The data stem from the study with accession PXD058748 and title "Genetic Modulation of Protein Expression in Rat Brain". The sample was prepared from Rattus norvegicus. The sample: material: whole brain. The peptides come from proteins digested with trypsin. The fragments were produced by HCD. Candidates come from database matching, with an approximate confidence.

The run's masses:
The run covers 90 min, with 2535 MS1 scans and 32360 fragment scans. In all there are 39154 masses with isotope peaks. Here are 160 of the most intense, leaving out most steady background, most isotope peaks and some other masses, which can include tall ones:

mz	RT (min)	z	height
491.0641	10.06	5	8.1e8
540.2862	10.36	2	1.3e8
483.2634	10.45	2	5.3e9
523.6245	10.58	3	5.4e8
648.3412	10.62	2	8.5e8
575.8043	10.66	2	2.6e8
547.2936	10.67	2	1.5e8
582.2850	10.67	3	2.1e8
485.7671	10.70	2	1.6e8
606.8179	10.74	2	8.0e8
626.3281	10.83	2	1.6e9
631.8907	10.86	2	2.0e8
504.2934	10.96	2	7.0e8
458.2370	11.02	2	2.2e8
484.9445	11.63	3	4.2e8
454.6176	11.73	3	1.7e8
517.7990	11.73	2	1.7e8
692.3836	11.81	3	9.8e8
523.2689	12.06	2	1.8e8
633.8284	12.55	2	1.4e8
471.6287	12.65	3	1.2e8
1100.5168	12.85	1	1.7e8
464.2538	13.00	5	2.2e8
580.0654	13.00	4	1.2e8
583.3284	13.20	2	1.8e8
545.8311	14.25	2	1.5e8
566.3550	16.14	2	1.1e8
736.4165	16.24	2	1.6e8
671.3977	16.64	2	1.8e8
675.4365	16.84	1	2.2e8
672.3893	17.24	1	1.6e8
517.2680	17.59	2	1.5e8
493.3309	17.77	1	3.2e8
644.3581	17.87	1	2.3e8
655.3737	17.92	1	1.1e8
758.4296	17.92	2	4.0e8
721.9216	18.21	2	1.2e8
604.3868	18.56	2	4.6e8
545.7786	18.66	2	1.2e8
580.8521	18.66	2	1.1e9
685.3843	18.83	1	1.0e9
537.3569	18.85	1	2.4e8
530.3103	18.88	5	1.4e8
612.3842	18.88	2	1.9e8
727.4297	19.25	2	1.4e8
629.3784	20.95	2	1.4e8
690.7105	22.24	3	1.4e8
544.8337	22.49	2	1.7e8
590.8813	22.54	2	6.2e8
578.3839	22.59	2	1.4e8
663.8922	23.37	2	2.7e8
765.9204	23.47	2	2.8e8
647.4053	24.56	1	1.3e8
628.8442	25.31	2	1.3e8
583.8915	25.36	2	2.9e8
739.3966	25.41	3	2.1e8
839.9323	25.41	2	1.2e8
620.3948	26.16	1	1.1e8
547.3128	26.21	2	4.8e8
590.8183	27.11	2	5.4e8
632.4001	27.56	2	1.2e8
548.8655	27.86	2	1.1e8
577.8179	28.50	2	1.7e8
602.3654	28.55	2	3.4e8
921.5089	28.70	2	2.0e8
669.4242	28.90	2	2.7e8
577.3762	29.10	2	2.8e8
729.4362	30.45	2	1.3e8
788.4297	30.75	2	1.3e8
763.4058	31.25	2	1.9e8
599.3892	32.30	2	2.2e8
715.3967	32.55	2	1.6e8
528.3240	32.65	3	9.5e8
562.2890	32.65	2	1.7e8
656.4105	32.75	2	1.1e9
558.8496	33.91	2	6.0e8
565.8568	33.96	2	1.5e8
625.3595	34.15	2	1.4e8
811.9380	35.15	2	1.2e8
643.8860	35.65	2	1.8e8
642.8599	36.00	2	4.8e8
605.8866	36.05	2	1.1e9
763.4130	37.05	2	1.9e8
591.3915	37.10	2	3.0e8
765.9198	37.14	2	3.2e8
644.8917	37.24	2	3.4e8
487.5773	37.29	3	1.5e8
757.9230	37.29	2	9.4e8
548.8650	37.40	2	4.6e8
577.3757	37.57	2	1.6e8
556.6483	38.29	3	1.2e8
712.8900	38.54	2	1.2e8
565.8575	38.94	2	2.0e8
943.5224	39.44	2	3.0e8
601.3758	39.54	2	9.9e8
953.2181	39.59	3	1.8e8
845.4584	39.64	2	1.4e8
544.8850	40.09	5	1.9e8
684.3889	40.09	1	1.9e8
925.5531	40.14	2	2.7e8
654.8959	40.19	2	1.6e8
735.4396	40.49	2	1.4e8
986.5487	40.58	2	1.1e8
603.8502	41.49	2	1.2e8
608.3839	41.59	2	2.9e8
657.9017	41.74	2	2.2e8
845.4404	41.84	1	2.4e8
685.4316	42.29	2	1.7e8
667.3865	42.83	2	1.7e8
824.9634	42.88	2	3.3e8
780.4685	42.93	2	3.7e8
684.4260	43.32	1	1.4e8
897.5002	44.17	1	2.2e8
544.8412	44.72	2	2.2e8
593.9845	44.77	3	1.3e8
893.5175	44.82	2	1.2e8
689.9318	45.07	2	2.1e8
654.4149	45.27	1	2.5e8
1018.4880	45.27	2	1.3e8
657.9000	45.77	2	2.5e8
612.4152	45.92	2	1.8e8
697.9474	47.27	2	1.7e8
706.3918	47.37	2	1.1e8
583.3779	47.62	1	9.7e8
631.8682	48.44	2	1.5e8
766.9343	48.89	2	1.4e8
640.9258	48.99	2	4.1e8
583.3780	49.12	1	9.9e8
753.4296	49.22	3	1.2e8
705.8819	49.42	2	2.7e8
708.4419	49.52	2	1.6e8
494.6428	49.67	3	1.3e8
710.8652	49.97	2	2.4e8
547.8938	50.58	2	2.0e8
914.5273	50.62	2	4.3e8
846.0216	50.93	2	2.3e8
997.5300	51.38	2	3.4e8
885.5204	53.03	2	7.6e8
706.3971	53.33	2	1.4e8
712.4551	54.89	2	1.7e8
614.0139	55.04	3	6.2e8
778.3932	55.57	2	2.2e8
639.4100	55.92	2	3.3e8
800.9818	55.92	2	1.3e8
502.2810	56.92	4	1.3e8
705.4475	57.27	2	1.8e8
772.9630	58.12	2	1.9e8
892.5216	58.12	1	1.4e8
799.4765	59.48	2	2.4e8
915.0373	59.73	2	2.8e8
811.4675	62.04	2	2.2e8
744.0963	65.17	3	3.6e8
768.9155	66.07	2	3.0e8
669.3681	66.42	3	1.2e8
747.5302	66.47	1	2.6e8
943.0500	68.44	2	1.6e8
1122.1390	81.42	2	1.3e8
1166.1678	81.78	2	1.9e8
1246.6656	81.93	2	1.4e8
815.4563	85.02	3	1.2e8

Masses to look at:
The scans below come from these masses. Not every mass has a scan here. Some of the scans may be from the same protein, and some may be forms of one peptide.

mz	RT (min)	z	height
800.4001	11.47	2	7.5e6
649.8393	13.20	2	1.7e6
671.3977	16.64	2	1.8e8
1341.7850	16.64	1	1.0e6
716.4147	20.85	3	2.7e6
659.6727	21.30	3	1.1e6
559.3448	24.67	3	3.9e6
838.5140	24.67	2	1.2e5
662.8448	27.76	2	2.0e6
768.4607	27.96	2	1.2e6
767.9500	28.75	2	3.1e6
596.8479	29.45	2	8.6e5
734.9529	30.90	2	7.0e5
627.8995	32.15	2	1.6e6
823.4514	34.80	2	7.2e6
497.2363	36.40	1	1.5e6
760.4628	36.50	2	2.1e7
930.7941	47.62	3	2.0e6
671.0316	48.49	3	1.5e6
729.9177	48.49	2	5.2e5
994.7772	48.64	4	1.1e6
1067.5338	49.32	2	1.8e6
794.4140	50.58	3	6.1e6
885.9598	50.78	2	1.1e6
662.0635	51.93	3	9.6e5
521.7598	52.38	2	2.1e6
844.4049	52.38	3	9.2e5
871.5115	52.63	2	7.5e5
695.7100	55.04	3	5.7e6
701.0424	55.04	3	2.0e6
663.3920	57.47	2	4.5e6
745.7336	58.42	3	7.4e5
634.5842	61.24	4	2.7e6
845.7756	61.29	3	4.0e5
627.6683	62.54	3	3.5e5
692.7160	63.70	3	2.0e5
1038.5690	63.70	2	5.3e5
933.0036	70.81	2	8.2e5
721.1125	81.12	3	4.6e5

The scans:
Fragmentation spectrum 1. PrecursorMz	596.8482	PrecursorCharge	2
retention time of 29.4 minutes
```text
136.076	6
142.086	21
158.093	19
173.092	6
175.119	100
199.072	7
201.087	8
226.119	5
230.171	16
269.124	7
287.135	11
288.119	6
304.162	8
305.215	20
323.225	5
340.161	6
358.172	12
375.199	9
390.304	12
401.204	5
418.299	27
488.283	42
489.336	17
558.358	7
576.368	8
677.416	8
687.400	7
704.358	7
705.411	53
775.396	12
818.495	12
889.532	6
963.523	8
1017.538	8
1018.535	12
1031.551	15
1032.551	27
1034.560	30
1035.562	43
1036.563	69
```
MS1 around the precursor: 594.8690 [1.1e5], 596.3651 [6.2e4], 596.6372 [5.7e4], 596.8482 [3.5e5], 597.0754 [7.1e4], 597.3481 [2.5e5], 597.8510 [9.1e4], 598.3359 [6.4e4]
Call: [TMTpro]-LASEIAER (confidence 99%)
Fragment matches:
y1-NH3 158.093
int. AE-CO 173.092
y1 175.119
int. AE 201.087
y2-NH3 287.135
int. ASE 288.119
y2 304.162
tag ion 305.215
y3-NH3 358.172
y3 375.199
a1 390.304
int. ASEI 401.204
b1 418.299
y4 488.283
b2 489.336
b3-H2O 558.358
b3 576.368
a4 677.416
b4-H2O 687.400
y6 704.358
b4 705.411
y7 775.396
b5 818.495
b6 889.532

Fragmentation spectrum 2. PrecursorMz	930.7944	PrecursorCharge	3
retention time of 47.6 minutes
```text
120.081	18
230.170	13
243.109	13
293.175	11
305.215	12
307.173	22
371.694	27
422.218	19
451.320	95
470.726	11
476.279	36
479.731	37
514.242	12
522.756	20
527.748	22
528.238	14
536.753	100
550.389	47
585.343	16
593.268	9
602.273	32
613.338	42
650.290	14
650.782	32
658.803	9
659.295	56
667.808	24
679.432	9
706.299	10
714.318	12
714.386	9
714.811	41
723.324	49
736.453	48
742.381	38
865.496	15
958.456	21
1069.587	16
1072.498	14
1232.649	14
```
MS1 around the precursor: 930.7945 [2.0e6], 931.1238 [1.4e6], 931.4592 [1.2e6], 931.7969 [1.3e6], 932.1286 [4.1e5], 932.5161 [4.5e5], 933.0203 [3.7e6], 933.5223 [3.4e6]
Call: [TMTpro]-GNHETDNMNQIYGFEGEVK[TMTpro] (confidence 99%)
Fragment matches:
immonium F 120.081
int. NQ 243.109
tag ion 305.215
b3²⁺ 307.173
b4²⁺ 371.694
b5²⁺ 422.218
y1 451.320
b6-H2O²⁺ 470.726
b2 476.279
b6²⁺ 479.731
b7-H2O²⁺ 527.748
b7-NH3²⁺ 528.238
b7²⁺ 536.753
y2 550.389
a3 585.343
b8-H2O²⁺ 593.268
b8²⁺ 602.273
b3 613.338
b9-H2O²⁺ 650.290
b9-NH3²⁺ 650.782
b9²⁺ 659.295
y3 679.432
b10-H2O²⁺ 714.318
a4 714.386
b10-NH3²⁺ 714.811
b10²⁺ 723.324
y4 736.453
b4 742.381
y5 865.496
b6 958.456
y7 1069.587
b7 1072.498
y8 1232.649

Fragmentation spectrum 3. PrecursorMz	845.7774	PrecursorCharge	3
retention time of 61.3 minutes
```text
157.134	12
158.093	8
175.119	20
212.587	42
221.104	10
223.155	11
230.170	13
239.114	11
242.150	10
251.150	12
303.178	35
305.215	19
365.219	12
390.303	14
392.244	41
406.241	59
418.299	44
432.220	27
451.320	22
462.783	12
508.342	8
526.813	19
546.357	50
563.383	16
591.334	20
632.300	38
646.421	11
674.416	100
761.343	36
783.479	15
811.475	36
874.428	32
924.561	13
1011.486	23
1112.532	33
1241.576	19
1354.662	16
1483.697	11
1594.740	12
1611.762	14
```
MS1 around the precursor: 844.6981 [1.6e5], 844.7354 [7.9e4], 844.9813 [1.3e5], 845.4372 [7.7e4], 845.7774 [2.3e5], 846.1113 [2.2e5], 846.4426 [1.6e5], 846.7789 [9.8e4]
Call: [TMTpro]-LQQHIQELETHLEAEEGAR (confidence 99%)
Fragment matches:
y1-NH3 158.093
y1 175.119
int. TH-H2O 221.104
int. HI-CO 223.155
int. TH 239.114
int. IQ 242.150
int. HI 251.150
y3 303.178
tag ion 305.215
a1 390.303
b4²⁺ 406.241
b1 418.299
y4 432.220
b5²⁺ 462.783
b6²⁺ 526.813
b2 546.357
b7²⁺ 591.334
y6 632.300
a3 646.421
b3 674.416
y7 761.343
a4 783.479
b4 811.475
y8 874.428
b5 924.561
y9 1011.486
y10 1112.532
y11 1241.576
y12 1354.662
y13 1483.697
y14-NH3 1594.740
y14 1611.762

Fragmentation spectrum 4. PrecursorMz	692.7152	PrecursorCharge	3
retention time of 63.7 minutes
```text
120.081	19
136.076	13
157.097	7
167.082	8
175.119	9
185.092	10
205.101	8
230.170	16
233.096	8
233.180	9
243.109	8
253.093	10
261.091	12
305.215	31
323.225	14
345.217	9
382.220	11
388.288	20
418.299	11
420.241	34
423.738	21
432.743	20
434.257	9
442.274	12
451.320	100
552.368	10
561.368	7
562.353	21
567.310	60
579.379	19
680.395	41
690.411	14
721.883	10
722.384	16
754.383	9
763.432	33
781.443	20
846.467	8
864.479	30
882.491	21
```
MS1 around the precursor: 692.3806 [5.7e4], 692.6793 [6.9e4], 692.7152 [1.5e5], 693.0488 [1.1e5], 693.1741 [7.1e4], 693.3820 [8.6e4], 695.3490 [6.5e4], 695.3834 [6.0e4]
Call: [TMTpro]-DFLTTMELNQQK[TMTpro] (confidence 99%)
Fragment matches:
immonium F 120.081
int. TM-CO 205.101
int. TM 233.096
int. NQ 243.109
int. ME 261.091
tag ion 305.215
b1 420.241
y1 451.320
y2-H2O 561.368
y2-NH3 562.353
b2 567.310
y2 579.379
b3 680.395
y3-NH3 690.411
b4-H2O 763.432
b4 781.443
b5-H2O 864.479
b5 882.491

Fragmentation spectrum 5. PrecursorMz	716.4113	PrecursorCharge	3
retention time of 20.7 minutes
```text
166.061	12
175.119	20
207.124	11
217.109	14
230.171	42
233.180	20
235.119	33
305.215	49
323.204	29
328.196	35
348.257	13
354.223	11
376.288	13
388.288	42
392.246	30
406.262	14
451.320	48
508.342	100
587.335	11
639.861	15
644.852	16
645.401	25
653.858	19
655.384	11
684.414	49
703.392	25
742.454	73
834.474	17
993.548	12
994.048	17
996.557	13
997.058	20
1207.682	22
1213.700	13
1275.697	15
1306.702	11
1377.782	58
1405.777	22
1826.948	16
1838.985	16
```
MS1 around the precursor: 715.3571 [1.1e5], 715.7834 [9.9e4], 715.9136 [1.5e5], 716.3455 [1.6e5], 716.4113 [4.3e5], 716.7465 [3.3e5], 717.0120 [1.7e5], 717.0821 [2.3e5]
Call: [TMTpro]-SPSRPFQTTVPHGK[TMTpro] (confidence 90%)
Fragment matches:
tag ion 305.215
y3²⁺ 323.204
b1 392.246
y1 451.320
y2 508.342
b9-H2O²⁺ 644.852
y3 645.401
b9²⁺ 653.858
b10²⁺ 703.392
y4 742.454
b9 1306.702
a10 1377.782
b10 1405.777

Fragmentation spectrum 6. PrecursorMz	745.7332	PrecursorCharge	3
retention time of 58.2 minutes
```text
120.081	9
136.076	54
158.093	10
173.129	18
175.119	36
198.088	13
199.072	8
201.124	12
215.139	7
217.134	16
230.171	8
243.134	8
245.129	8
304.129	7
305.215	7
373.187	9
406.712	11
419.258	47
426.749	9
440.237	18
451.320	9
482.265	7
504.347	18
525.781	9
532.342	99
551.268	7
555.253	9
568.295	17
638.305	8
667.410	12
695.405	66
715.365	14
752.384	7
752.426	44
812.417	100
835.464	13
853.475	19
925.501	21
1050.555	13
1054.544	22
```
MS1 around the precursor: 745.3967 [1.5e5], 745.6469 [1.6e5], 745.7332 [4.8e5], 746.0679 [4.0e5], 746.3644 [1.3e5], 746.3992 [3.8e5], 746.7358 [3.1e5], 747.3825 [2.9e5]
Call: [TMTpro]-NLYGTQSLELPFQGAHR (confidence 99%)
Fragment matches:
immonium F 120.081
immonium Y 136.076
y1-NH3 158.093
int. SL-CO 173.129
y1 175.119
int. SL 201.124
int. LE-CO 215.139
int. PF-CO 217.134
int. LE 243.134
int. PF 245.129
tag ion 305.215
int. PFQ 373.187
y7²⁺ 406.712
b1 419.258
y4 440.237
a2 504.347
b2 532.342
y5-NH3 551.268
y5 568.295
int. PFQGAH 638.305
a3 667.410
b3 695.405
y6 715.365
b4 752.426
y7 812.417
b5-H2O 835.464
b5 853.475
y8 925.501
b7-H2O 1050.555
y9 1054.544

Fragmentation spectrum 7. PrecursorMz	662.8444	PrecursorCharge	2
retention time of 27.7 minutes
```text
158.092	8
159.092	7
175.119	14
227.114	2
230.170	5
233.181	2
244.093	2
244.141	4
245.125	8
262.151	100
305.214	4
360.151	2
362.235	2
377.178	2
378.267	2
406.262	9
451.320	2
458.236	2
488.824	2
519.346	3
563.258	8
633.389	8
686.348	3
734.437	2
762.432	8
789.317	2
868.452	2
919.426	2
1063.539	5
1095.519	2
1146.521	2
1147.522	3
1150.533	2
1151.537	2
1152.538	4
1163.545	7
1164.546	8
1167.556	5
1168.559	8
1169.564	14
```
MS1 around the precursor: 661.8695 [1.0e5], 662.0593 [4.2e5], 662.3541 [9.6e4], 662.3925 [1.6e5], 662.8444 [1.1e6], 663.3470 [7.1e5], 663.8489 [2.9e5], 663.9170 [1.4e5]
Call: [TMTpro]-TLNEWDSR (confidence 99%)
Fragment matches:
y1-NH3 158.092
immonium W 159.092
y1 175.119
int. NE 244.093
y2-H2O 244.141
y2-NH3 245.125
y2 262.151
tag ion 305.214
y3-NH3 360.151
y3 377.178
a1 378.267
b1 406.262
b2 519.346
y4 563.258
b3 633.389
a4 734.437
b4 762.432
y6-NH3 789.317
y7 919.426
b6 1063.539

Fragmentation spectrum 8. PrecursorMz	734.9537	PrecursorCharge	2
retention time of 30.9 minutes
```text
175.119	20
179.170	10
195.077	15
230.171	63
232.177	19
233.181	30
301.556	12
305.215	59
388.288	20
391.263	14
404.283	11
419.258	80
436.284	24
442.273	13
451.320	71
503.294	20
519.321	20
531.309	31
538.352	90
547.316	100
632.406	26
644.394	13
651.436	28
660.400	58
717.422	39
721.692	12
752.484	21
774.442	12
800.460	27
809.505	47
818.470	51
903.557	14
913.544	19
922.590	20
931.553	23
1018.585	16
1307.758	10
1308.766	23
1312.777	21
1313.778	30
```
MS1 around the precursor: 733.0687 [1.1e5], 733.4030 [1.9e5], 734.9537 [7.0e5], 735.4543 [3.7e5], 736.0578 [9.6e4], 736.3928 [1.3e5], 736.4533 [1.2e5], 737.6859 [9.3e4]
Call: [TMTpro]-NQLGTISK[TMTpro] (confidence 99%)
Fragment matches:
tag ion 305.215
a1 391.263
b1 419.258
y1 451.320
a2 519.321
y2 538.352
b2 547.316
a3 632.406
y3 651.436
b3 660.400
b4 717.422
y4 752.484
b5-H2O 800.460
y5 809.505
b5 818.470
a6 903.557
b6-H2O 913.544
y6 922.590
b6 931.553
b7 1018.585

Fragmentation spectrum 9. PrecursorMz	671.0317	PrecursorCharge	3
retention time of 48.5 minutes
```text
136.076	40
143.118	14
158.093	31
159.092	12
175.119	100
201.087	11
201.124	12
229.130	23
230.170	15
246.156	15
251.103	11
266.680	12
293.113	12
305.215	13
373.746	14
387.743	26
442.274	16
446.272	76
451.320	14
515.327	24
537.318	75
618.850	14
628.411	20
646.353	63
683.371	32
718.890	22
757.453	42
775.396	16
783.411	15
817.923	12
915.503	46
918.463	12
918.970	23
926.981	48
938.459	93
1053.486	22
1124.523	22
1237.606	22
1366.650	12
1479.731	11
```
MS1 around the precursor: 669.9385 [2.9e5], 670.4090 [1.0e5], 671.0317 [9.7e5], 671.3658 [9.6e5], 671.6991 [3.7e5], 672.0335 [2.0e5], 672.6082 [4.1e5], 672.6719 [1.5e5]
Call: [TMTpro]-ARLELADYEAESLAR (confidence 99%)
Fragment matches:
immonium Y 136.076
y1-NH3 158.093
y1 175.119
int. EA 201.087
int. SL 201.124
y2-NH3 229.130
y2 246.156
b2²⁺ 266.680
int. YE 293.113
tag ion 305.215
b4²⁺ 387.743
y4 446.272
b2-NH3 515.327
b7²⁺ 537.318
b8²⁺ 618.850
b3-NH3 628.411
y6 646.353
b9²⁺ 683.371
b10²⁺ 718.890
b4-NH3 757.453
y7 775.396
b11²⁺ 783.411
b12-H2O²⁺ 817.923
y8 938.459
y9 1053.486
y10 1124.523
y11 1237.606
y12 1366.650
y13 1479.731

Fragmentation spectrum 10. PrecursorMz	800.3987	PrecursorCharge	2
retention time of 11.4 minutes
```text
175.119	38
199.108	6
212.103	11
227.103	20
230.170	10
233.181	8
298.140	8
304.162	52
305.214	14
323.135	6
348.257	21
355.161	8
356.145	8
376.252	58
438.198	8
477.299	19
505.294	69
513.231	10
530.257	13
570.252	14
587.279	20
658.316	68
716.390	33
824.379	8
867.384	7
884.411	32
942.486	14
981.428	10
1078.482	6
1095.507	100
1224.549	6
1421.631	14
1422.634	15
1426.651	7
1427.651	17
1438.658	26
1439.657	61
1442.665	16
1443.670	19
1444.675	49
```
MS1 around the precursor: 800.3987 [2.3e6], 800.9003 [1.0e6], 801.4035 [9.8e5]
Call: [TMTpro]-AEPNPEAGPEER (confidence 99%)
Fragment matches:
y1 175.119
int. EP-CO 199.108
int. PN 212.103
int. EP 227.103
int. PEA 298.140
y2 304.162
tag ion 305.214
a1 348.257
int. PEAG 355.161
int. PEE 356.145
b1 376.252
int. EPNP 438.198
a2 477.299
b2 505.294
y4-NH3 513.231
y4 530.257
y5-NH3 570.252
y5 587.279
y6 658.316
b4 716.390
y8-NH3 867.384
y8 884.411
b6 942.486
y9-NH3 981.428
y10-NH3 1078.482
y10 1095.507
y11 1224.549

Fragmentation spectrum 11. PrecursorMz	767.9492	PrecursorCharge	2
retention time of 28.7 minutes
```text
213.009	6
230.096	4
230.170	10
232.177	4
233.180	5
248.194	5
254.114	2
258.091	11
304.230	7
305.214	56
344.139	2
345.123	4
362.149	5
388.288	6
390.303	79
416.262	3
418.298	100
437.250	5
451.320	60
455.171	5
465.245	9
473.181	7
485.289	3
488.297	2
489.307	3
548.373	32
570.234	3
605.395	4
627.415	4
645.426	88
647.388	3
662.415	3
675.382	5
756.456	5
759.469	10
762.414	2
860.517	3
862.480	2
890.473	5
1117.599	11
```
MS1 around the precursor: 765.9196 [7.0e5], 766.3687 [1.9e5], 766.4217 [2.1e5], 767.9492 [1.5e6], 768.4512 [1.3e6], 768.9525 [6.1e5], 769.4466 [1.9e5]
Call: [TMTpro]-IPC[Carbamidomethyl]SQPPK[TMTpro] (confidence 99%)
Fragment matches:
int. PC[Carbamidomethyl]-CO 230.096
int. PC[Carbamidomethyl] 258.091
tag ion 305.214
int. PC[Carbamidomethyl]S 345.123
a1 390.303
b1 418.298
y1 451.320
int. PC[Carbamidomethyl]SQ 473.181
y2 548.373
int. PC[Carbamidomethyl]SQP 570.234
y3-H2O 627.415
y3 645.426
a3 647.388
b3 675.382
y4-NH3 756.456
b4 762.414
y5 860.517
a5 862.480
b5 890.473
y7 1117.599

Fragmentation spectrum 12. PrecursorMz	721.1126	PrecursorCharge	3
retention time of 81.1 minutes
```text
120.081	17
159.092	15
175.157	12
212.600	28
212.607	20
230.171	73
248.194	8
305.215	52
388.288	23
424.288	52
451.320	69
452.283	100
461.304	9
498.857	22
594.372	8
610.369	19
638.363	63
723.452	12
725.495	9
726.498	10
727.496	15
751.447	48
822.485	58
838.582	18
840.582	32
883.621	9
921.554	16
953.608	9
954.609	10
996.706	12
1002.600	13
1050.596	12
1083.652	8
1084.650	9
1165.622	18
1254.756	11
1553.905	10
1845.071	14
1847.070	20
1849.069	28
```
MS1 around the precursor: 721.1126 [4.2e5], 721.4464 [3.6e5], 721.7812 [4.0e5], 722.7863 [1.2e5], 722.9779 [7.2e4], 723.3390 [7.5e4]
Call: [TMTpro]-FWLAVEDLK[TMTpro]K[TMTpro] (confidence 99%)
Fragment matches:
immonium F 120.081
immonium W 159.092
tag ion 305.215
a1 424.288
y1 451.320
b1 452.283
y3²⁺ 498.857
a2 610.369
b2 638.363
a3 723.452
b3 751.447
b4 822.485
y2 883.621
b5 921.554
y3 996.706
b6 1050.596
b7 1165.622

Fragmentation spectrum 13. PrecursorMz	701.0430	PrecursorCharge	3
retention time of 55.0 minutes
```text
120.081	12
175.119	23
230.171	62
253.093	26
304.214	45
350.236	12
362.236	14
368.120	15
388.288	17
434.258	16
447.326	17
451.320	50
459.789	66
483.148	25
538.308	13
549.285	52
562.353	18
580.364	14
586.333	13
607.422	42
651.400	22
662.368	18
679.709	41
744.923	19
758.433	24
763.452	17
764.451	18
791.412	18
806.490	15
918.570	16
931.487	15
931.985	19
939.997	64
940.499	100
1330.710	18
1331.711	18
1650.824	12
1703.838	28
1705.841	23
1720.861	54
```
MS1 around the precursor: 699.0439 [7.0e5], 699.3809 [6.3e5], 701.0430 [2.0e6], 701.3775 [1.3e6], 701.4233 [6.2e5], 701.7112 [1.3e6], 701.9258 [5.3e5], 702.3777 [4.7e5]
Call: [TMTpro]-EDIERM[Oxidation]VQEAEK[TMTpro] (confidence 99%)
Fragment matches:
b1 434.258
y1 451.320
b2 549.285
y2-H2O 562.353
y2 580.364
y3 651.400
b3 662.368
precursor-CH4SO³⁺ 679.709
b4 791.412

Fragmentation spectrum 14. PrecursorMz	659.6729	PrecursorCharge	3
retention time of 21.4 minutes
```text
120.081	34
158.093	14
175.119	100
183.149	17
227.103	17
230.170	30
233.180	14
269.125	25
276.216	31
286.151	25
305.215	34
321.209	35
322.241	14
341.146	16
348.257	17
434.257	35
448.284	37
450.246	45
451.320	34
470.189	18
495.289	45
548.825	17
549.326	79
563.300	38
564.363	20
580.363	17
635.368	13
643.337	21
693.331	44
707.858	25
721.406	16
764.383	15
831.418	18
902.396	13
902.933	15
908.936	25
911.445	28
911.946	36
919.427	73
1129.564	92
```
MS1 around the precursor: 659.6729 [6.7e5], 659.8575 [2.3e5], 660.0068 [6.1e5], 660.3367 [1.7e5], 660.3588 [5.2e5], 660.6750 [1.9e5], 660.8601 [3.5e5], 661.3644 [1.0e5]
Call: [TMTpro]-EEERPLPENEFQR (confidence 99%)
Fragment matches:
immonium F 120.081
y1-NH3 158.093
y1 175.119
int. PE 227.103
y2-NH3 286.151
tag ion 305.215
int. PEN 341.146
b1 434.257
y3 450.246
int. PENE 470.189
b2 563.300
y10²⁺ 643.337
y5 693.331
y11²⁺ 707.858
b10²⁺ 764.383
b4-NH3 831.418
y7-NH3 902.396
y7 919.427
y9 1129.564

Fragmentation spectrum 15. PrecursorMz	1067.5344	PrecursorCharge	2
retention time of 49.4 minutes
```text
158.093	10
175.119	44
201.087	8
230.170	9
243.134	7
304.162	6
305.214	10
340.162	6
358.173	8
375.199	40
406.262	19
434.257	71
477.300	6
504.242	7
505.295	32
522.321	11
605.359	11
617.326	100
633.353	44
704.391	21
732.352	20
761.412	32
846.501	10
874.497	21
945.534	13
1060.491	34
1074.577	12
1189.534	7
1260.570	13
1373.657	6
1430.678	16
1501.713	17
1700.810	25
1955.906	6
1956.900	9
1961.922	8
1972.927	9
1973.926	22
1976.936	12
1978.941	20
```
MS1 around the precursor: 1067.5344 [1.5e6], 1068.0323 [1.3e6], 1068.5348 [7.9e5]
Call: [TMTpro]-EAQAGLAEAQEDLEAER (confidence 99%)
Fragment matches:
y1-NH3 158.093
y1 175.119
int. AE 201.087
int. LE 243.134
y2 304.162
tag ion 305.214
y3-NH3 358.173
y3 375.199
a1 406.262
b1 434.257
a2 477.300
y4 504.242
b2 505.295
a3 605.359
y5 617.326
b3 633.353
b4 704.391
y6 732.352
b5 761.412
a6 846.501
b6 874.497
b7 945.534
y9 1060.491
b8 1074.577
y10 1189.534
y11 1260.570
y12 1373.657
y13 1430.678
y14 1501.713
y16 1700.810

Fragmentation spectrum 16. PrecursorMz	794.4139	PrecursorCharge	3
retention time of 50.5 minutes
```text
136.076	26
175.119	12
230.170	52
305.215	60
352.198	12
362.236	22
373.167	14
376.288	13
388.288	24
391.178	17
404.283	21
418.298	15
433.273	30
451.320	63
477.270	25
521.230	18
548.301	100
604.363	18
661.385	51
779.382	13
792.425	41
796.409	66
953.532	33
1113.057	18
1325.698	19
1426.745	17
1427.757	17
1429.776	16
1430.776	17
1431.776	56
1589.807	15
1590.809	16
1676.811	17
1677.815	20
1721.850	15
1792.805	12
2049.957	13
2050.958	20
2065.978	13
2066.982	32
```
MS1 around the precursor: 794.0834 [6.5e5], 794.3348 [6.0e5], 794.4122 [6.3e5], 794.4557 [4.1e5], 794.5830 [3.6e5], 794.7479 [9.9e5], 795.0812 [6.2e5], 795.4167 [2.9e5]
Call: [TMTpro]-GADIMYTGTVDC[Carbamidomethyl]WRK[TMTpro] (confidence 99%)
Fragment matches:
immonium Y 136.076
tag ion 305.215
b1 362.236
b2 433.273
y1 451.320
y4²⁺ 477.270
b3 548.301
b4 661.385
b5 792.425
y4 953.532
y8 1325.698
y9 1426.745
y9 13C 1427.757
y10 1589.807
y10 13C 1590.809

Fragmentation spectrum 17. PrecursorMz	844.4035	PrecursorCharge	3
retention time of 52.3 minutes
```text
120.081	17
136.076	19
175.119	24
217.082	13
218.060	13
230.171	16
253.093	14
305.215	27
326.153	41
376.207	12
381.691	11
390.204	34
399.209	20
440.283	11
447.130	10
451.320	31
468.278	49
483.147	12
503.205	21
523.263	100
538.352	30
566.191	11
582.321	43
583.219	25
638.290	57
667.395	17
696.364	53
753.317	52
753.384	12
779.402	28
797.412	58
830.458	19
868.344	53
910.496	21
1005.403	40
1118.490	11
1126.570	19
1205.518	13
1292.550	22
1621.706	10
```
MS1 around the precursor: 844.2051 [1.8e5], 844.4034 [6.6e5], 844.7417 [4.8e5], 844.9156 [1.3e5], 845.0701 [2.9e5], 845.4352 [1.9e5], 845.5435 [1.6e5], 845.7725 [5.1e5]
Call: [TMTpro]-YNNTISELSSLHDDDSNFR (confidence 99%)
Fragment matches:
immonium F 120.081
immonium Y 136.076
y1 175.119
int. SE 217.082
int. HD 253.093
tag ion 305.215
a1 440.283
b1 468.278
int. HDDD 483.147
y8²⁺ 503.205
y4 523.263
b2 582.321
y5 638.290
b3 696.364
y6 753.317
b4-H2O 779.402
b4 797.412
y7 868.344
b5 910.496
y8 1005.403
y9 1118.490
b7 1126.570
y10 1205.518
y11 1292.550
y14 1621.706

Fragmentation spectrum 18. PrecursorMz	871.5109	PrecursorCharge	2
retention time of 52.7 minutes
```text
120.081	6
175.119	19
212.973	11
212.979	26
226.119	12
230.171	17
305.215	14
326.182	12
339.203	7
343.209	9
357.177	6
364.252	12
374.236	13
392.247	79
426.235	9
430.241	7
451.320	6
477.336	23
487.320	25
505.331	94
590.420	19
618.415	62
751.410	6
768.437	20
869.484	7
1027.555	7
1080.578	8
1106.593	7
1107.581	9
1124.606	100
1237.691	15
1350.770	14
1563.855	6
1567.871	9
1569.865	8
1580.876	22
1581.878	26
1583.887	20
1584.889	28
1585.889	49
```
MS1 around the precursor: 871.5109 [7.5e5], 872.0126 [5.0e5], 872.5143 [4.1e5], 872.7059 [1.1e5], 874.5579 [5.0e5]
Call: [TMTpro]-SLIPSATPQLSPAR (confidence 99%)
Fragment matches:
y1 175.119
int. PQ 226.119
tag ion 305.215
y3-NH3 326.182
int. PQL 339.203
y3 343.209
int. PSAT 357.177
a1 364.252
b1 392.247
int. PQLS 426.235
y4 430.241
a2 477.336
b2-H2O 487.320
b2 505.331
a3 590.420
b3 618.415
y7-NH3 751.410
y7 768.437
y8 869.484
y10 1027.555
y11-H2O 1106.593
y11-NH3 1107.581
y11 1124.606
y12 1237.691
y13 1350.770

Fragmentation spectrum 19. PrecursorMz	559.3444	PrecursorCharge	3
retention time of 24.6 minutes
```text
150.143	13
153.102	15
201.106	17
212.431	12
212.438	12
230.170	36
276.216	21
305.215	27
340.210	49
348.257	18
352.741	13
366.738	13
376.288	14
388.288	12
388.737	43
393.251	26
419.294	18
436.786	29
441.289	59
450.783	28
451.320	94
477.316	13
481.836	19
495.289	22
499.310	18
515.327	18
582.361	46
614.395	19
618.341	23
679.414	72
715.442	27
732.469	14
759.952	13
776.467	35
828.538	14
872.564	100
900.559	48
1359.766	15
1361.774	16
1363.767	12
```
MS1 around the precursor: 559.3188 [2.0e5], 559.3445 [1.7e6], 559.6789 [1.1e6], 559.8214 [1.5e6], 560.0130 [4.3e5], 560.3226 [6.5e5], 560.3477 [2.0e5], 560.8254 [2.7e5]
Call: [TMTpro]-RAVTPAPPMK[TMTpro] (confidence 99%)
Fragment matches:
tag ion 305.215
y3²⁺ 340.210
b4²⁺ 366.738
y4²⁺ 388.737
b6²⁺ 450.783
y1 451.320
b7²⁺ 499.310
b2-NH3 515.327
y2 582.361
b3-NH3 614.395
y3 679.414
b4-NH3 715.442
b4 732.469
y4 776.467
a6 872.564
b6 900.559

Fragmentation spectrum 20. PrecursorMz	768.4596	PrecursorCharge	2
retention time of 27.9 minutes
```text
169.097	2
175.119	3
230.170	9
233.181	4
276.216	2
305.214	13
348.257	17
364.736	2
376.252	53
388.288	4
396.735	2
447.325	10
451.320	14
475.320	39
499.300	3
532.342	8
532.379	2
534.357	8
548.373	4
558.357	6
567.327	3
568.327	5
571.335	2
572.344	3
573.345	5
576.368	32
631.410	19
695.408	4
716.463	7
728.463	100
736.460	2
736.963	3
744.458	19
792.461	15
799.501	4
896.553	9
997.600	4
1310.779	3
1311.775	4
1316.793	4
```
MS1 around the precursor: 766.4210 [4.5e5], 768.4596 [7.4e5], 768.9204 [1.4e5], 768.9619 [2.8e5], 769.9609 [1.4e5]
Call: [TMTpro]-AVTPAPPM[Oxidation]K[TMTpro] (confidence 99%)
Fragment matches:
int. PA 169.097
tag ion 305.214
a1 348.257
y4-CH4SO²⁺ 364.736
b1 376.252
y4²⁺ 396.735
a2 447.325
y1 451.320
b2 475.320
y2-CH4SO 534.357
a3 548.373
b3-H2O 558.357
b3 576.368
y3-CH4SO 631.410
y3 695.408
a5 716.463
y4-CH4SO 728.463
precursor-CH4SO²⁺ 736.460
precursor-CH4SO²⁺ 13C 736.963
b5 744.458
y4 792.461
y5-CH4SO 799.501
y6-CH4SO 896.553
y7-CH4SO 997.600

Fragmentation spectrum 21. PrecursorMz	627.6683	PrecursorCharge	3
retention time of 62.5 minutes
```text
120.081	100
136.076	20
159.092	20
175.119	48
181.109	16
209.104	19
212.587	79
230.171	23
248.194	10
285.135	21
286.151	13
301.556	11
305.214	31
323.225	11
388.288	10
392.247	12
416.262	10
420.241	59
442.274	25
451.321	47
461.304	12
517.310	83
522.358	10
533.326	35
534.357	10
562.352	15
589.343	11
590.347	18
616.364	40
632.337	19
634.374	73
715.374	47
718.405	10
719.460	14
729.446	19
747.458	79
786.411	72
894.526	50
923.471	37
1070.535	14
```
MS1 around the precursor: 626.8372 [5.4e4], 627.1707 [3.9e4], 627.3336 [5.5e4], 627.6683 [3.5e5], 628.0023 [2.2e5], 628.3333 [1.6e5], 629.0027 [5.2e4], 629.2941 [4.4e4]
Call: [TMTpro]-DITLFHAM[Oxidation]DTLQR (confidence 99%)
Fragment matches:
immonium F 120.081
y1 175.119
int. HA-CO 181.109
int. HA 209.104
int. FH 285.135
y2-NH3 286.151
tag ion 305.214
a1 392.247
y3 416.262
b1 420.241
y4 517.310
b2 533.326
b3-H2O 616.364
y5 632.337
b3 634.374
y6-CH4SO 715.374
a4 719.460
b4-H2O 729.446
b4 747.458
y7-CH4SO 786.411
b5 894.526
y8-CH4SO 923.471
y9-CH4SO 1070.535

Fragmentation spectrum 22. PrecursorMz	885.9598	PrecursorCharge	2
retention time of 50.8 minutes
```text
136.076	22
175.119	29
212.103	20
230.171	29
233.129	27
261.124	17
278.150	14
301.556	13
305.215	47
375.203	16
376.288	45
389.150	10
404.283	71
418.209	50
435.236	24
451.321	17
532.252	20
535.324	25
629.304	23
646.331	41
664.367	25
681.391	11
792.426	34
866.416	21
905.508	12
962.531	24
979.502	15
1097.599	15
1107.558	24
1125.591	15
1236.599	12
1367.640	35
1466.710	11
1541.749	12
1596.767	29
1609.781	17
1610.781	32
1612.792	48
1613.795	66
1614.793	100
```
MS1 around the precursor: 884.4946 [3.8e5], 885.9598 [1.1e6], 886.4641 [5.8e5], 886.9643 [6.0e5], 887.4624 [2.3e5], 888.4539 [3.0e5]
Call: [TMTpro]-VMEQLGYPNPYR (confidence 99%)
Fragment matches:
immonium Y 136.076
y1 175.119
int. PN 212.103
int. YP-CO 233.129
int. YP 261.124
tag ion 305.215
a1 376.288
int. MEQ 389.150
b1 404.283
y3-NH3 418.209
y3 435.236
y4-NH3 532.252
b2 535.324
y5-NH3 629.304
y5 646.331
b3 664.367
b4 792.426
y7 866.416
b5 905.508
b6 962.531
y8 979.502
a7 1097.599
y9 1107.558
b7 1125.591
y10 1236.599
y11 1367.640

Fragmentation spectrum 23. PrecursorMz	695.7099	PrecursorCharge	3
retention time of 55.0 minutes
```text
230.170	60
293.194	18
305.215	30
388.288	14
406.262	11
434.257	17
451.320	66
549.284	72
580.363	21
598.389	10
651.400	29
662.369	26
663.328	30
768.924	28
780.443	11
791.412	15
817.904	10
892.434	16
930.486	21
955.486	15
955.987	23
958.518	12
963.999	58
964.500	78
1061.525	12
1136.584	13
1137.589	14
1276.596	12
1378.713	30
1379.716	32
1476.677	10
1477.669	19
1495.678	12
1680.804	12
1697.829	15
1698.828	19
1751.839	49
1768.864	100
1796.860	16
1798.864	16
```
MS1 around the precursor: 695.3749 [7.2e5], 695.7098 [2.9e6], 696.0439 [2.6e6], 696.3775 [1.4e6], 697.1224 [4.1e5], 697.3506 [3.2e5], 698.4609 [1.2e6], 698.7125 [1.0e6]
Compared with scan 13, this peptide measures about 16.00 Da lighter. Shared peaks include scan 13's b1, b2, b3, b4, y1, y2 and y3.
Call: [TMTpro]-EDIERMVQEAEK[TMTpro] (confidence 99%)
Fragment matches:
tag ion 305.215
a1 406.262
b1 434.257
y1 451.320
b2 549.284
y2 580.363
y3 651.400
b3 662.369
y10²⁺ 768.924
y4 780.443
b4 791.412
b11²⁺ 817.904
b5-NH3 930.486
b6-NH3 1061.525

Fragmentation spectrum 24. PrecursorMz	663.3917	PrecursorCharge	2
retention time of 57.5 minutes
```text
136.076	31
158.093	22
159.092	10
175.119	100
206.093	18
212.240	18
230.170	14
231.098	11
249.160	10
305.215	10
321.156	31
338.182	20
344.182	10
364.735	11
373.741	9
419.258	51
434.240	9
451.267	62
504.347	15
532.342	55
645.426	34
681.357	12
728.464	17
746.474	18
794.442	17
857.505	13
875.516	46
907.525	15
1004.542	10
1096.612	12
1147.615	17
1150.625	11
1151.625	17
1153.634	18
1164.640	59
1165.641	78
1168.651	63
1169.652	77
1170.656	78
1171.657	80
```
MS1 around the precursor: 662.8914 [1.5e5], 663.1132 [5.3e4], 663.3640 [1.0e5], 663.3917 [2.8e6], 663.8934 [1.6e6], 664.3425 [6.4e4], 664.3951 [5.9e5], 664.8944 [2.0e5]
Call: [TMTpro]-NILTEIYR (confidence 99%)
Fragment matches:
immonium Y 136.076
y1-NH3 158.093
y1 175.119
int. TE 231.098
tag ion 305.215
y2-NH3 321.156
y2 338.182
int. LTE 344.182
b1 419.258
y3-NH3 434.240
y3 451.267
a2 504.347
b2 532.342
b3 645.426
y5 681.357
b4-H2O 728.464
b4 746.474
y6 794.442
b5-H2O 857.505
b5 875.516
y7 907.525

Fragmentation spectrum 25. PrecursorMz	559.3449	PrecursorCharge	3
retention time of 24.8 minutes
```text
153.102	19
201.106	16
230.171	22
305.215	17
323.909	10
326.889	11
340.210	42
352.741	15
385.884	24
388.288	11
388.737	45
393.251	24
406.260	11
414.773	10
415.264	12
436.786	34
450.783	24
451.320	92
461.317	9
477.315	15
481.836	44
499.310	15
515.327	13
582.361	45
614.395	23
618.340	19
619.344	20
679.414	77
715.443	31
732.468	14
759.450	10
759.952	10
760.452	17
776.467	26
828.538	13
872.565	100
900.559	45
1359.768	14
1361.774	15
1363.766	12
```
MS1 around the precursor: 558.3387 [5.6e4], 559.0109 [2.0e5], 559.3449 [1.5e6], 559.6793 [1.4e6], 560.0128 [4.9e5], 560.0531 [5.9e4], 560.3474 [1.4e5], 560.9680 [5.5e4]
The same precursor as scan 19 and at about the same time. Shared peaks include scan 19's b6²⁺, b7²⁺, y1, y2, y3, y3²⁺, y4 and y4²⁺.
Call: [TMTpro]-RAVTPAPPMK[TMTpro] (confidence 99%)
Fragment matches:
tag ion 305.215
y3²⁺ 340.210
y4²⁺ 388.737
b5-H2O²⁺ 406.260
b5²⁺ 415.264
b6²⁺ 450.783
y1 451.320
b1 461.317
b7²⁺ 499.310
b2-NH3 515.327
y2 582.361
b3-NH3 614.395
y3 679.414
b4-NH3 715.443
b4 732.468
y4 776.467
a6 872.565
b6 900.559

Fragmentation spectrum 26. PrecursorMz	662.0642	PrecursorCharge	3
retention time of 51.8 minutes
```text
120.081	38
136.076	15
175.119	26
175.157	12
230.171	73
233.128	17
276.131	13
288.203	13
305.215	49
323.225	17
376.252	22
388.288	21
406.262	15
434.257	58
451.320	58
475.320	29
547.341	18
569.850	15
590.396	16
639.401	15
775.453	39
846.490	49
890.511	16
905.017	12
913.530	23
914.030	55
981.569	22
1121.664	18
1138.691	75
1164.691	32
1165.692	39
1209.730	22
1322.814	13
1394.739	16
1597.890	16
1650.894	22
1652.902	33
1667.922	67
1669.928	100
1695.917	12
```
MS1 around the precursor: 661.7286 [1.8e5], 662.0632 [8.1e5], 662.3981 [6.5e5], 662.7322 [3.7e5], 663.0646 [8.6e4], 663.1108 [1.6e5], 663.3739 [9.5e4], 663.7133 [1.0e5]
Call: [TMTpro]-ELDLAPYGTLRK[TMTpro] (confidence 99%)
Fragment matches:
immonium Y 136.076
tag ion 305.215
a1 406.262
b1 434.257
y1 451.320
b2 547.341
y7²⁺ 569.850
y2-NH3 590.396
b4 775.453
b5 846.490
y7-NH3 1121.664
y7 1138.691
y8 1209.730
y9 1322.814

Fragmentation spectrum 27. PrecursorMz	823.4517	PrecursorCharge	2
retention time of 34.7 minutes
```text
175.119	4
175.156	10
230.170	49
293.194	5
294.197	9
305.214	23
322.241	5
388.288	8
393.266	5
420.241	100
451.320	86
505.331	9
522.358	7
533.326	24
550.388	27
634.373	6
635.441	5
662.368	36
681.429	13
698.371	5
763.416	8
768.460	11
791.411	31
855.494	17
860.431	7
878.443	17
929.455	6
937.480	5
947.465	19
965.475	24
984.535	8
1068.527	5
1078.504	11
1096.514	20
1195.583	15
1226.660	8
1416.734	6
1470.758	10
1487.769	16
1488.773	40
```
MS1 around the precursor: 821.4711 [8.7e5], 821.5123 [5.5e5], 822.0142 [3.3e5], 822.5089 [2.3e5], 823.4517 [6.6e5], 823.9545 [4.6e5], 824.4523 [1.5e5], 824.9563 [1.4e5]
Call: [TMTpro]-DIEESSMVK[TMTpro] (confidence 99%)
Fragment matches:
tag ion 305.214
b1 420.241
y1 451.320
a2 505.331
b2 533.326
y2 550.388
a3 634.373
b3 662.368
y3 681.429
a4 763.416
y4 768.460
b4 791.411
y5 855.494
b5-H2O 860.431
b5 878.443
a6 937.480
b6-H2O 947.465
b6 965.475
y6 984.535
a7 1068.527
b7-H2O 1078.504
b7 1096.514
b8 1195.583
y8 1226.660

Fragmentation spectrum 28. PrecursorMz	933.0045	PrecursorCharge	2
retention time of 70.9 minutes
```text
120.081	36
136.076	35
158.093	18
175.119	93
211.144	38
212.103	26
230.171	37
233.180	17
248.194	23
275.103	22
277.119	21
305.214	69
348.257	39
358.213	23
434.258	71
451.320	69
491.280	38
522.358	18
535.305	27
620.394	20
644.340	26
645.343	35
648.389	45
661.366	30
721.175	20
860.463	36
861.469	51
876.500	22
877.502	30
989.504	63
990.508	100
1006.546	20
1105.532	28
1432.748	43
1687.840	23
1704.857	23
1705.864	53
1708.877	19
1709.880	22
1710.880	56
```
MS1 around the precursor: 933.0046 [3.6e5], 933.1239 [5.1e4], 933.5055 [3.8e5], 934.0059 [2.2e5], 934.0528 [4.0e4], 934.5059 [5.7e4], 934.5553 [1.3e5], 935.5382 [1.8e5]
Call: [TMTpro]-ETLLDEAQPLFER (confidence 99%)
Fragment matches:
immonium F 120.081
y1-NH3 158.093
y1 175.119
tag ion 305.214
int. PLF 358.213
b1 434.258
b2 535.305
a3 620.394
y5-NH3 644.340
b3 648.389
y5 661.366
y7 860.463
b5 876.500
y8 989.504

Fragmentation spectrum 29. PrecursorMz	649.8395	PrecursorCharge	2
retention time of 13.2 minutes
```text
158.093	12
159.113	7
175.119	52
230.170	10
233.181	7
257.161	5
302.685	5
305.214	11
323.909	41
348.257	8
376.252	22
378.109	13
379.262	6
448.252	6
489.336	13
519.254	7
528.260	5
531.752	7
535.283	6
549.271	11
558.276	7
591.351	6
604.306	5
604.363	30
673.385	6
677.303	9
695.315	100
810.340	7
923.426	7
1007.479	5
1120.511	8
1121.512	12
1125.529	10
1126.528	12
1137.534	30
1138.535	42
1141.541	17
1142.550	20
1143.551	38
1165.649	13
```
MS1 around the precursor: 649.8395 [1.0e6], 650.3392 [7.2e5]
Call: [TMTpro]-ALDC[Carbamidomethyl]SSSVR (confidence 99%)
Fragment matches:
y1-NH3 158.093
y1 175.119
y2-NH3 257.161
tag ion 305.214
a1 348.257
b1 376.252
y4 448.252
b2 489.336
y5 535.283
b3 604.363
y6-H2O 677.303
y6 695.315
y7 810.340
y8 923.426
b7-H2O 1007.479

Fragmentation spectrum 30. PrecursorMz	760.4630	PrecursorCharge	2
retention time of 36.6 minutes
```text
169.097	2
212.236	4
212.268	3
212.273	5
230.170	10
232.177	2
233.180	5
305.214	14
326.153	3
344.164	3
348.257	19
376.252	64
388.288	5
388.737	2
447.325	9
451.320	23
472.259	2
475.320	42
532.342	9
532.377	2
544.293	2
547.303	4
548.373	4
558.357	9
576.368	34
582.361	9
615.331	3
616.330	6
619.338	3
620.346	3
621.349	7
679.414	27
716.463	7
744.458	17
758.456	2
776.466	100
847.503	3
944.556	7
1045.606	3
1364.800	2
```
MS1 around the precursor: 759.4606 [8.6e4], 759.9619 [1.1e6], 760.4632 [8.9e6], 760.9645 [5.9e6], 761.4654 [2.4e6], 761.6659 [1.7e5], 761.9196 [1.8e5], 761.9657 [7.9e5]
Relative to scan 20, the neutral mass is about 15.99 Da lighter. The peaks in common include that scan's b1, b2, b3, b5 and y1. Shifted by that mass, divided by the ion's charge: scan 20's y3 to 679.414, y4 to 776.466, y4²⁺ to 388.737.
Call: [TMTpro]-AVTPAPPMK[TMTpro] (confidence 99%)
Fragment matches:
int. PA 169.097
tag ion 305.214
int. PPM 326.153
a1 348.257
b1 376.252
y4²⁺ 388.737
a2 447.325
y1 451.320
b2 475.320
a3 548.373
b3-H2O 558.357
b3 576.368
y2 582.361
y3 679.414
a5 716.463
b5 744.458
y4-H2O 758.456
y4 776.466
y5 847.503
y6 944.556
y7 1045.606

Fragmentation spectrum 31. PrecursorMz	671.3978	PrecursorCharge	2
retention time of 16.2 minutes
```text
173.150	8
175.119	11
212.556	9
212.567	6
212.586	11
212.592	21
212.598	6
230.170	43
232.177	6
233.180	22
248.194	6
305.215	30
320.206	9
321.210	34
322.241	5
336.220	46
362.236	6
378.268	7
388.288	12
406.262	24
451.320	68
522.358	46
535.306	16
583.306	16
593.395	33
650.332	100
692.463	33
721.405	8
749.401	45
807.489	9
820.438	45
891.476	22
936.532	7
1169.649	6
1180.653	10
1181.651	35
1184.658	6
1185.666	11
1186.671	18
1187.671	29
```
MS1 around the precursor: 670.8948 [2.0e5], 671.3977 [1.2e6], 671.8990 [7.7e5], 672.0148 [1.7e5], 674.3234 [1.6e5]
Call: [TMTpro]-TEDVAAK[TMTpro] (confidence 99%)
Fragment matches:
tag ion 305.215
a1 378.268
b1 406.262
y1 451.320
y2 522.358
b2 535.306
y3 593.395
b3 650.332
y4 692.463
a4 721.405
b4 749.401
y5 807.489
b5 820.438
b6 891.476
y6 936.532

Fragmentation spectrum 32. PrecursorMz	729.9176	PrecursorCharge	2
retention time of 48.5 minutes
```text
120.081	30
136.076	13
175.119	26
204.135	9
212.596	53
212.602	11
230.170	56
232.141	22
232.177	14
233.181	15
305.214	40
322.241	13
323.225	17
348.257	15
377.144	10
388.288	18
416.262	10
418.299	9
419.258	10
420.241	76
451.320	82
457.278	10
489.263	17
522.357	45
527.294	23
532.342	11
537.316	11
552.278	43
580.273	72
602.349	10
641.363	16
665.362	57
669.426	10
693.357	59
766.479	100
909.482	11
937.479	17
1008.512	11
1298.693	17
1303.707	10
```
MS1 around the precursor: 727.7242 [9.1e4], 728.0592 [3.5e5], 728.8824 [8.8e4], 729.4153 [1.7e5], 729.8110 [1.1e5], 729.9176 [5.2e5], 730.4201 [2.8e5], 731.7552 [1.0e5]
Call: [TMTpro]-DC[Carbamidomethyl]LPFAK[TMTpro] (confidence 99%)
Fragment matches:
immonium F 120.081
tag ion 305.214
b1 420.241
y1 451.320
y2 522.357
a2 552.278
b2 580.273
a3 665.362
y3 669.426
b3 693.357
y4 766.479
a5 909.482
b5 937.479
b6 1008.512

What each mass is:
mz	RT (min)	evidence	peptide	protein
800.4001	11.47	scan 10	[TMTpro]-AEPNPEAGPEER	Dgkz
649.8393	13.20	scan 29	[TMTpro]-ALDC[Carbamidomethyl]SSSVR	Mta1
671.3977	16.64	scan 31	[TMTpro]-TEDVAAK[TMTpro]	Gjc2
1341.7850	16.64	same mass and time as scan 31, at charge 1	[TMTpro]-TEDVAAK[TMTpro]	Gjc2
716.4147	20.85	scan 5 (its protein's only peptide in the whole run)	[TMTpro]-SPSRPFQTTVPHGK[TMTpro]	Stxbp5l (rests on one peptide)
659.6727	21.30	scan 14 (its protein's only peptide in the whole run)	[TMTpro]-EEERPLPENEFQR	Kcna2 (rests on one peptide)
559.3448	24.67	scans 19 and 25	[TMTpro]-RAVTPAPPMK[TMTpro]	Ndufa7
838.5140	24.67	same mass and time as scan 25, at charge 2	[TMTpro]-RAVTPAPPMK[TMTpro]	Ndufa7
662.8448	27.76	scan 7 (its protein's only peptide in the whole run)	[TMTpro]-TLNEWDSR	Eif3d (rests on one peptide)
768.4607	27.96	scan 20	[TMTpro]-AVTPAPPM[Oxidation]K[TMTpro]	Ndufa7
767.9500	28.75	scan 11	[TMTpro]-IPC[Carbamidomethyl]SQPPK[TMTpro]	Cfh
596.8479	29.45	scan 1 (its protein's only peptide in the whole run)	[TMTpro]-LASEIAER	Lamb2 (rests on one peptide)
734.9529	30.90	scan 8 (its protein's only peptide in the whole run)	[TMTpro]-NQLGTISK[TMTpro]	Lrrc24 (rests on one peptide)
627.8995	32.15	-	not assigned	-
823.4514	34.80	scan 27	[TMTpro]-DIEESSMVK[TMTpro]	Nefm
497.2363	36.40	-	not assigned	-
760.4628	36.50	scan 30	[TMTpro]-AVTPAPPMK[TMTpro]	Ndufa7
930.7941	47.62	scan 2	[TMTpro]-GNHETDNMNQIYGFEGEVK[TMTpro]	Ppp5c
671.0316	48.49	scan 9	[TMTpro]-ARLELADYEAESLAR	Rgs7
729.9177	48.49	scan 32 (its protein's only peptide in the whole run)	[TMTpro]-DC[Carbamidomethyl]LPFAK[TMTpro]	Sh3rf1 (rests on one peptide)
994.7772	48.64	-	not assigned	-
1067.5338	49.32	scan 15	[TMTpro]-EAQAGLAEAQEDLEAER	Myh14
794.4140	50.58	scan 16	[TMTpro]-GADIMYTGTVDC[Carbamidomethyl]WRK[TMTpro]	Slc25a4
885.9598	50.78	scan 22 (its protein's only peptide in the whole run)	[TMTpro]-VMEQLGYPNPYR	Fech (rests on one peptide)
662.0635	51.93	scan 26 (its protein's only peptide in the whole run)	[TMTpro]-ELDLAPYGTLRK[TMTpro]	Syt12 (rests on one peptide)
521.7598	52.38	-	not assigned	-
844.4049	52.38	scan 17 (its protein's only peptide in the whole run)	[TMTpro]-YNNTISELSSLHDDDSNFR	Ildr2 (rests on one peptide)
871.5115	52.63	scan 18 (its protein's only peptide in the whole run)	[TMTpro]-SLIPSATPQLSPAR	Prr36 (rests on one peptide)
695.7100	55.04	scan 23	[TMTpro]-EDIERMVQEAEK[TMTpro]	Hspa8
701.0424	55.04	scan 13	[TMTpro]-EDIERM[Oxidation]VQEAEK[TMTpro]	Hspa8
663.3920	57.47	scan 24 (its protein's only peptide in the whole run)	[TMTpro]-NILTEIYR	Rab11b (rests on one peptide)
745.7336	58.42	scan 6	[TMTpro]-NLYGTQSLELPFQGAHR	Mag
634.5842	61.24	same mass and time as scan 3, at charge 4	[TMTpro]-LQQHIQELETHLEAEEGAR	Myh14
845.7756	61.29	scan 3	[TMTpro]-LQQHIQELETHLEAEEGAR	Myh14
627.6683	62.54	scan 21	[TMTpro]-DITLFHAM[Oxidation]DTLQR	a variant or close relative of Mta1
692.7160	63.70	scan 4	[TMTpro]-DFLTTMELNQQK[TMTpro]	Sptbn4
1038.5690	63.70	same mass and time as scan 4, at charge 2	[TMTpro]-DFLTTMELNQQK[TMTpro]	Sptbn4
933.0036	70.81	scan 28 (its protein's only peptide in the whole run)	[TMTpro]-ETLLDEAQPLFER	Dohh (rests on one peptide)
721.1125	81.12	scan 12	[TMTpro]-FWLAVEDLK[TMTpro]K[TMTpro]	Rgs7

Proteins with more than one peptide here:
- Scans 3 and 15: 2 peptides of Myosin heavy chain 14 (Myh14, A0A8I6A9A3). These scans cover residues 1010-1028 and 1177-1193 of its 2041 residues.
- Scans 9 and 12: 2 peptides of Regulator of G-protein signaling 7 (Rgs7, P49803). These scans cover residues 141-155 and 362-371 of its 477 residues.
- Scans 19, 20, 25 and 30: 2 peptides of NADH dehydrogenase [ubiquinone] 1 alpha subcomplex subunit 7 (Ndufa7, F7FE81). These scans cover residues 92-101 of its 112 residues.
- Scans 21 and 29: 2 peptides of Metastasis-associated protein MTA1 (Mta1, Q62599) or of its close relatives.